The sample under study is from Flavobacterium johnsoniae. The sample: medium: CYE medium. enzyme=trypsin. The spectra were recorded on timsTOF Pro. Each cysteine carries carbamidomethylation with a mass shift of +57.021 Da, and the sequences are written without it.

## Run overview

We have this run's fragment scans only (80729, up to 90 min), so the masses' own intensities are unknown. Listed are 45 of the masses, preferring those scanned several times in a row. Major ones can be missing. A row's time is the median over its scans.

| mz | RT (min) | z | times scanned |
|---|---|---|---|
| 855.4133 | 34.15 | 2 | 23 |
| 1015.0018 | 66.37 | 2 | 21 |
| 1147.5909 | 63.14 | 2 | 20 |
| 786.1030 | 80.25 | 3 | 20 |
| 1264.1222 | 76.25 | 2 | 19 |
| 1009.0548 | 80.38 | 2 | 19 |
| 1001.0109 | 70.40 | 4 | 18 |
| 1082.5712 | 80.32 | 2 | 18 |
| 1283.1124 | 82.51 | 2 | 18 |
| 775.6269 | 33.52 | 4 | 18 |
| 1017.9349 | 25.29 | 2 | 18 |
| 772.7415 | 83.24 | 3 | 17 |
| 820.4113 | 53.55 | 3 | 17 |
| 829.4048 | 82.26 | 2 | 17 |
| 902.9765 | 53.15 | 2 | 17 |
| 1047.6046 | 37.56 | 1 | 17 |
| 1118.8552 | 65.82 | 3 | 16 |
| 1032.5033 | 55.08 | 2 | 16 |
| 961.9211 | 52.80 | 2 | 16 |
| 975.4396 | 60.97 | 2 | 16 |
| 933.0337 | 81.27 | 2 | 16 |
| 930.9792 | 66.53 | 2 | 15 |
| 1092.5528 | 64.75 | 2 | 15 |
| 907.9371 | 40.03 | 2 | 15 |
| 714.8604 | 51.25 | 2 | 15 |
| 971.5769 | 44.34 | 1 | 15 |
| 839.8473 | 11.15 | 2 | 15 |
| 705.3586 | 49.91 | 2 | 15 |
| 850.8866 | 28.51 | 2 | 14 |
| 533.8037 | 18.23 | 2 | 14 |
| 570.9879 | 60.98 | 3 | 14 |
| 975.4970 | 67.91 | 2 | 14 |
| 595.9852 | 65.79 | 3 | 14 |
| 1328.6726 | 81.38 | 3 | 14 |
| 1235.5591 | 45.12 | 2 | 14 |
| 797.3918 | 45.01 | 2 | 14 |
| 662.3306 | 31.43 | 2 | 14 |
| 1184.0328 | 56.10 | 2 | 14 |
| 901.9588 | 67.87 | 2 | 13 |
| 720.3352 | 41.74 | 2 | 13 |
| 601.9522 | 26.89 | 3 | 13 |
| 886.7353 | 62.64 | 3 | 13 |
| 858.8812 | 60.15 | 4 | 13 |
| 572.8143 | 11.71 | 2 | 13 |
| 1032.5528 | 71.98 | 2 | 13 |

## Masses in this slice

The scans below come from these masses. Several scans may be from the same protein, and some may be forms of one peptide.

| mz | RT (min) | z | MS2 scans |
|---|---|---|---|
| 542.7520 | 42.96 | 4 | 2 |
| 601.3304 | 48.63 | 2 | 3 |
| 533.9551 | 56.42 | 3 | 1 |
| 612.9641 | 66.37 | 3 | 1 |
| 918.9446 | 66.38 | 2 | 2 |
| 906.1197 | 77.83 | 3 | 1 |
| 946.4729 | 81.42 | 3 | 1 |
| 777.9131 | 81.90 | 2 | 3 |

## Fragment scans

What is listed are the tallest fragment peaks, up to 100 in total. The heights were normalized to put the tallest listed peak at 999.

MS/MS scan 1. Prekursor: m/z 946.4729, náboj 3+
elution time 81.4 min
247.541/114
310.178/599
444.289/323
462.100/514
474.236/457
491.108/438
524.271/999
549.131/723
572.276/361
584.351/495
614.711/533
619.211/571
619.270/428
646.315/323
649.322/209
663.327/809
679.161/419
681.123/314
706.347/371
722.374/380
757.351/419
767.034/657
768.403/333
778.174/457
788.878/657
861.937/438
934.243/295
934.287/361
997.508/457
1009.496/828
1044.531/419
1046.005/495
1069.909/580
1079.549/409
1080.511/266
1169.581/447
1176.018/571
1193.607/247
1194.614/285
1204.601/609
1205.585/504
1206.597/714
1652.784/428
Peak labels:
- y2 +YK, 310.178
- y4 +DV, 524.271
- y8, 1009.496
- y9 +A, 1080.511
- y10 +I, 1193.607
- y19^2+, 1044.531
- y21^2+ +YS, 1169.581
- b6, 663.327
- y10 isotope, 1194.614
Match: DLSLAYSPGVAEPCLAIAENIEDVYK
Confidence in the match: strong
Other contenders: -
Protein: Malate dehydrogenase (Oxaloacetate-decarboxylating) (NADP(+))., Phosphate acetyltransferase (Fjoh_1651, A5FJD9)

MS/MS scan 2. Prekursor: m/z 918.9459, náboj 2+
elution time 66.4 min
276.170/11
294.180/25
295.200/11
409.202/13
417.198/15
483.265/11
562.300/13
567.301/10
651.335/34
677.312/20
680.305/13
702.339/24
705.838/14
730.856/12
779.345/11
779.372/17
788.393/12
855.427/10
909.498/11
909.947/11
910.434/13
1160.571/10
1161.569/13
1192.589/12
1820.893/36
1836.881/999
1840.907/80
Peak labels:
- y2 +FK, 294.180
- y3 +D, 409.202
- y5 +EI, 651.335
- y9, 1160.571
- y11^2+ +KD, 702.339
- y12^2+ +G, 730.856
- b5, 562.300
- b6 +D, 677.312
- y2-H2O, 276.170
- y13-NH3^2+, 779.372
- b12-H2O^2+, 705.838
- prec-H2O^2+, 909.947
- prec-NH3^2+, 910.434
- prec, 1836.881
- y9 isotope, 1161.569
Match: VYNGKDFNTFEIDFK
Confidence in the match: strong
Other contenders: -
Protein: Xaa-Pro aminopeptidase (SAMN05444388_103261, A0A1M5KY96)

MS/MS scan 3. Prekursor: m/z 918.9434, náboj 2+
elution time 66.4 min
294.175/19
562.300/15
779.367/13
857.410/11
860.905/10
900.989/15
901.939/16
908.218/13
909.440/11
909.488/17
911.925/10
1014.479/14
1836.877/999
Peak labels:
- y2 +FK, 294.175
- b5, 562.300
- y13-NH3^2+, 779.367
- y14-NH3^2+, 860.905
- prec, 1836.877
Match: VYNGKDFNTFEIDFK
Confidence in the match: weak
Other contenders: -
Protein: Xaa-Pro aminopeptidase (SAMN05444388_103261, A0A1M5KY96), if the peptide is right

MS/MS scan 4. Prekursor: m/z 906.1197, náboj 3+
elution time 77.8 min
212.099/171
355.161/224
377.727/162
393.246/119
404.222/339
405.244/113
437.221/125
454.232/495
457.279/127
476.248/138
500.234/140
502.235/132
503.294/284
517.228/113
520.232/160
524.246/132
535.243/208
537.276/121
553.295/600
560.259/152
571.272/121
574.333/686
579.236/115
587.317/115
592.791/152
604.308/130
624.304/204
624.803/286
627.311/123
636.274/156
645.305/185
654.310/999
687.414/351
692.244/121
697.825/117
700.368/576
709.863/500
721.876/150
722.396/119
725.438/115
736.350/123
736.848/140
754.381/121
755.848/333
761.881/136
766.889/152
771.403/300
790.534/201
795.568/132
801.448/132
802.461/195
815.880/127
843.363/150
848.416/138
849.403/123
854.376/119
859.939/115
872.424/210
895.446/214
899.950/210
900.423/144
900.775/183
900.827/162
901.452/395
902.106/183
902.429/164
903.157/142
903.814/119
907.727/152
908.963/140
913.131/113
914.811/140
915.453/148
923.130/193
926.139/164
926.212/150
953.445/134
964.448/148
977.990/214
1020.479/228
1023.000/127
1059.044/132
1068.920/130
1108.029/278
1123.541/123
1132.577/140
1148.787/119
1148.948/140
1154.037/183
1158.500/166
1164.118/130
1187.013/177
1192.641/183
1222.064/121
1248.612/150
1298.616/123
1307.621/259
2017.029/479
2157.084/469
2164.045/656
Peak labels:
- y3 +QTR, 404.222
- y4 +V, 503.294
- y5 +A, 574.333
- y6 +L, 687.414
- y7 +N, 801.448
- y10 +IDY, 1192.641
- y12^2+ +PE, 709.863
- y13^2+ +N, 766.889
- y15^2+ +NP, 872.424
- y19, 2164.045
- b4, 454.232
- b5 +V, 553.295
- b6 +F, 700.368
- b7 +A, 771.403
- b8 +M, 902.429
- b12, 1298.616
- y20-NH3^2+, 1123.541
- b7-NH3, 754.381
- int(PIVF), 457.279
Match: ENPIVFAMANPNPEIDYNLAVQTR
Confidence in the match: strong
Other contenders: -
Protein: Malate dehydrogenase (Oxaloacetate-decarboxylating) (NADP(+))., Phosphate acetyltransferase (Fjoh_1651, A5FJD9)

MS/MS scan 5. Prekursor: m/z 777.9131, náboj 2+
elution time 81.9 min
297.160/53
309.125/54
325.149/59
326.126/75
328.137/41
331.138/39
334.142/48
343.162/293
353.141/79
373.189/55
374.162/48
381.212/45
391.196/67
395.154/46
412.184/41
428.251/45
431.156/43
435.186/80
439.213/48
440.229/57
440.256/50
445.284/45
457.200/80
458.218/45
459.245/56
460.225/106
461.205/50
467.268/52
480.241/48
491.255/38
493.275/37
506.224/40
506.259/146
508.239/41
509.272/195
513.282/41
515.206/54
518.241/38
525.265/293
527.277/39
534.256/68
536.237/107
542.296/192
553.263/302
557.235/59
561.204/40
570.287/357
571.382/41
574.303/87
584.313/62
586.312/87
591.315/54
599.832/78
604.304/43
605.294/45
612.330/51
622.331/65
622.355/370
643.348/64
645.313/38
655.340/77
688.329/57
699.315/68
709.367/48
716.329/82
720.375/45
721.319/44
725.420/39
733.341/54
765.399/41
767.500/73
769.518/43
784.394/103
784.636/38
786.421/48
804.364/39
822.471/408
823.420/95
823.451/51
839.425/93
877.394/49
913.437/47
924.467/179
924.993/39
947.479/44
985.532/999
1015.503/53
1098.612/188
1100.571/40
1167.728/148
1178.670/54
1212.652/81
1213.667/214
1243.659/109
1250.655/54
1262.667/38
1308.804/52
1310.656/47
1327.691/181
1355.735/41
Peak labels:
- y3 +SFK, 381.212
- y4 +Q, 509.272
- y5 +L, 622.355
- y7 +SL, 822.471
- y8 +Y, 985.532
- y8^2+, 493.275
- y9 +L, 1098.612
- y10 +N, 1212.652
- y11 +D, 1327.691
- b3 +NID, 343.162
- b4 +N, 457.200
- b5 +L, 570.287
- b6 +Y, 733.341
- y4-H2O, 491.255
- y11-NH3, 1310.656
- y11-H2O^2+, 655.340
- b3-H2O, 325.149
- b5-NH3, 553.263
- b6-NH3, 716.329
- a5, 542.296
- int(NLY), 391.196
- int(DNLY), 506.224
Match: NIDNLYSLLQSFK
Confidence in the match: very strong
Other contenders: -
Protein: Xaa-Pro aminopeptidase (SAMN05444388_103261, A0A1M5KY96)

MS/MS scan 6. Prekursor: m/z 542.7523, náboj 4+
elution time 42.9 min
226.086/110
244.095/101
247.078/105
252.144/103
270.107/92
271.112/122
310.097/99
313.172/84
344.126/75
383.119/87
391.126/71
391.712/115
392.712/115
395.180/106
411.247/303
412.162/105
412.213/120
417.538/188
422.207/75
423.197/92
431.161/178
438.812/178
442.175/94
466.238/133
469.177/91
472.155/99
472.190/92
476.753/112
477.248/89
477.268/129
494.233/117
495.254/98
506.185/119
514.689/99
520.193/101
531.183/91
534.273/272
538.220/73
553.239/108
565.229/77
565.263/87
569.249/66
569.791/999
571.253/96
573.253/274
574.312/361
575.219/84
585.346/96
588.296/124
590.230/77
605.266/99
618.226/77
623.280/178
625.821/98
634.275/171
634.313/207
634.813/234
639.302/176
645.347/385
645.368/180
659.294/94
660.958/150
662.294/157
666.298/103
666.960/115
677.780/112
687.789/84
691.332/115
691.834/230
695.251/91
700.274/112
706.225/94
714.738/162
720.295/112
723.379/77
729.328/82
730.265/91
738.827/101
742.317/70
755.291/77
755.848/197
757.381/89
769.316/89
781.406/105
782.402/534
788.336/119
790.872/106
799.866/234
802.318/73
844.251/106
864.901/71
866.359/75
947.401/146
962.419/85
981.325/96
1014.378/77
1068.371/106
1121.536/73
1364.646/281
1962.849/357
Peak labels:
- y3 +VHR, 411.247
- y4 +Y, 574.312
- y5 +A, 645.347
- y6 +H, 782.402
- y6^2+, 391.712
- y8^2+ +GI, 476.753
- y9^2+ +D, 534.273
- y10^2+ +A, 569.791
- y11^2+ +E, 634.313
- y12^2+ +N, 691.332
- y13^2+ +E, 755.848
- y15^2+ +MS, 864.901
- b6, 571.253
- y10-NH3, 1121.536
- y12-NH3, 1364.646
- y14-NH3^2+, 790.872
- y17-NH3^2+, 962.419
- b5-H2O, 422.207
- b6-H2O, 553.239
- b8-H2O, 769.316
- int(ADG), 244.095
- int(GPD), 270.107
- int(PDM), 344.126
- int(DGIH), 423.197
- int(PDMS), 431.161
- y11^2+ isotope, 634.813
Match: AVGPDMSENEADGIHAYVHR
Confidence in the match: very strong
Other contenders: -
Protein: Xaa-Pro aminopeptidase (SAMN05444388_103261, A0A1M5KY96)

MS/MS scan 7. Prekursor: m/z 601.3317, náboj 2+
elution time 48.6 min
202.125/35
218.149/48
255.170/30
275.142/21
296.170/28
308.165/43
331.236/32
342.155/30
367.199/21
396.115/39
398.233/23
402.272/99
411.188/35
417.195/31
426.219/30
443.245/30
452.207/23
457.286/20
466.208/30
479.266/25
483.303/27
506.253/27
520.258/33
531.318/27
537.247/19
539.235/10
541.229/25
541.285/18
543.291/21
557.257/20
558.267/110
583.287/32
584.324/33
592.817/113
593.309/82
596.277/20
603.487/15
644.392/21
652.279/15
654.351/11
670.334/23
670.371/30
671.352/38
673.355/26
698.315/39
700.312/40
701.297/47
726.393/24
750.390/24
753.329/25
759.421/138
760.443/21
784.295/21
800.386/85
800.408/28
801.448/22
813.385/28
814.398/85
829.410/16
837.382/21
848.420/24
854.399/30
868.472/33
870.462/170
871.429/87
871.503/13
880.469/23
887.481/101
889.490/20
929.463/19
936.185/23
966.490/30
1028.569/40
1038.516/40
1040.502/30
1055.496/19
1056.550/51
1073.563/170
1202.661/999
Peak labels:
- y2 +AK, 218.149
- y3 +L, 331.236
- y4 +A, 402.272
- y5 +E, 531.318
- y6 +I, 644.392
- y7 +D, 759.421
- y8 +Q, 887.481
- y9 +W, 1073.563
- b3 +KWQ, 443.245
- b4 +D, 558.267
- b5 +I, 671.352
- b6 +E, 800.386
- b7 +A, 871.429
- y8-NH3, 870.462
- y9-NH3, 1056.550
- b3-NH3, 426.219
- b7-NH3, 854.399
- b8-H2O, 966.490
- b9-NH3, 1038.516
- prec-NH3^2+, 592.817
Match: KWQDIEALAK
Confidence in the match: very strong
Other contenders: -
Protein: Xaa-Pro aminopeptidase (SAMN05444388_103261, A0A1M5KY96)

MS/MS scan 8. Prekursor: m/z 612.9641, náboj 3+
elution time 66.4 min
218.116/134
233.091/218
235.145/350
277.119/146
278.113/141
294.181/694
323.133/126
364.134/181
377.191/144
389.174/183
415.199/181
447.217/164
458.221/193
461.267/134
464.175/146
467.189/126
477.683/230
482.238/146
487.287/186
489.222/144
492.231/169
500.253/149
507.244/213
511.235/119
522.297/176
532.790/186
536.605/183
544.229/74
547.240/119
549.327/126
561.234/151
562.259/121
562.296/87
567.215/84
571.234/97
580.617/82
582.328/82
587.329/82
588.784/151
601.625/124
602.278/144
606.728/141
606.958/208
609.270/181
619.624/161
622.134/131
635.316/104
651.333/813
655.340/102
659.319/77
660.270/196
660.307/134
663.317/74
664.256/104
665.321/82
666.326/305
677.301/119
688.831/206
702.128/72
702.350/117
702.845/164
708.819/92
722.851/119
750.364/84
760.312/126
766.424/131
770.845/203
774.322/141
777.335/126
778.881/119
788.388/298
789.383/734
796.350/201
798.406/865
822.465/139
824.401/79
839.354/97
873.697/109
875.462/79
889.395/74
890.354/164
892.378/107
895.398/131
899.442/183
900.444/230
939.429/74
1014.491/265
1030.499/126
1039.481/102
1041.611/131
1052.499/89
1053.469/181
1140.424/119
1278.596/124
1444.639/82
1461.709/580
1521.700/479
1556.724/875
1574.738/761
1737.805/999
The same neutral mass as scan 2, at another charge and at about the same time. Recurring here: scan 2's b5, y2, y5 and y11^2+.
Peak labels:
- y2 +FK, 294.181
- y4 +ID, 522.297
- y5 +E, 651.333
- y6 +F, 798.406
- y7 +T, 899.442
- y8^2+ +N, 507.244
- y11^2+ +KDF, 702.350
- y13 +NG, 1574.738
- y14 +Y, 1737.805
- b5, 562.296
- b7 +DF, 824.401
- b9 +NT, 1039.481
- y13-H2O, 1556.724
- y13-H2O^2+, 778.881
- b6-H2O, 659.319
- b6-NH3, 660.307
- b9-H2O^2+, 511.235
- a2, 235.145
- prec-H2O^3+, 606.958
- y11^2+ isotope, 702.845
Match: VYNGKDFNTFEIDFK
Confidence in the match: very strong
Other contenders: -
Protein: Xaa-Pro aminopeptidase (SAMN05444388_103261, A0A1M5KY96)

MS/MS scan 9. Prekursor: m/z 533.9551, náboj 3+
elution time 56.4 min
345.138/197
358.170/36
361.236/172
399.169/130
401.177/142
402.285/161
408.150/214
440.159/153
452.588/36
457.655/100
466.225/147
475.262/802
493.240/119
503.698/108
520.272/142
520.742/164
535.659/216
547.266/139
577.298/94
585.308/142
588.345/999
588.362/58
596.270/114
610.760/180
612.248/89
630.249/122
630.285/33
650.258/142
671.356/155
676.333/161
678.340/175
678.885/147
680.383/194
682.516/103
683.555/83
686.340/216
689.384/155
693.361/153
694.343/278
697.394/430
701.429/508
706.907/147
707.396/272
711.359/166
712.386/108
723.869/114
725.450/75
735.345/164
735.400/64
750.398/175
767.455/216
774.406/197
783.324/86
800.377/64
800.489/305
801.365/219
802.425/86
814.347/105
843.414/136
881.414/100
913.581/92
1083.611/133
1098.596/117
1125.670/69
Peak labels: none made
Match: unassigned

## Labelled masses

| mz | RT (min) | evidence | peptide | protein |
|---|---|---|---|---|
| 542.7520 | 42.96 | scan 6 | AVGPDMSENEADGIHAYVHR | Xaa-Pro aminopeptidase (A0A1M5KY96) |
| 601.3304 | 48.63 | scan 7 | KWQDIEALAK | Xaa-Pro aminopeptidase (A0A1M5KY96) |
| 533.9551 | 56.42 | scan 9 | unlabelled | - |
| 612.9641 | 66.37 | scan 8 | VYNGKDFNTFEIDFK | Xaa-Pro aminopeptidase (A0A1M5KY96) |
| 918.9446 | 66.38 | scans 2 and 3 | VYNGKDFNTFEIDFK | Xaa-Pro aminopeptidase (A0A1M5KY96) |
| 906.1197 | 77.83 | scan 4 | ENPIVFAMANPNPEIDYNLAVQTR | Malate dehydrogenase (Oxaloacetate-decarboxylating) (NADP(+))., Phosphate acetyltransferase (A5FJD9) |
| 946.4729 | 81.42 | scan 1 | DLSLAYSPGVAEPCLAIAENIEDVYK | Malate dehydrogenase (Oxaloacetate-decarboxylating) (NADP(+))., Phosphate acetyltransferase (A5FJD9) |
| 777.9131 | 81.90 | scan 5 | NIDNLYSLLQSFK | Xaa-Pro aminopeptidase (A0A1M5KY96) |

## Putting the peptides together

- Scans 1 and 4: 2 peptides of Malate dehydrogenase (Oxaloacetate-decarboxylating) (NADP(+))., Phosphate acetyltransferase (Fjoh_1651, A5FJD9). These scans cover residues 35-60 and 278-301 of its 763 residues.
- Scans 2, 5, 6, 7 and 8: 4 peptides of Xaa-Pro aminopeptidase (SAMN05444388_103261, A0A1M5KY96). These scans cover residues 134-148, 167-179, 231-250 and 445-454 of its 467 residues. Scan 3 may belong here too.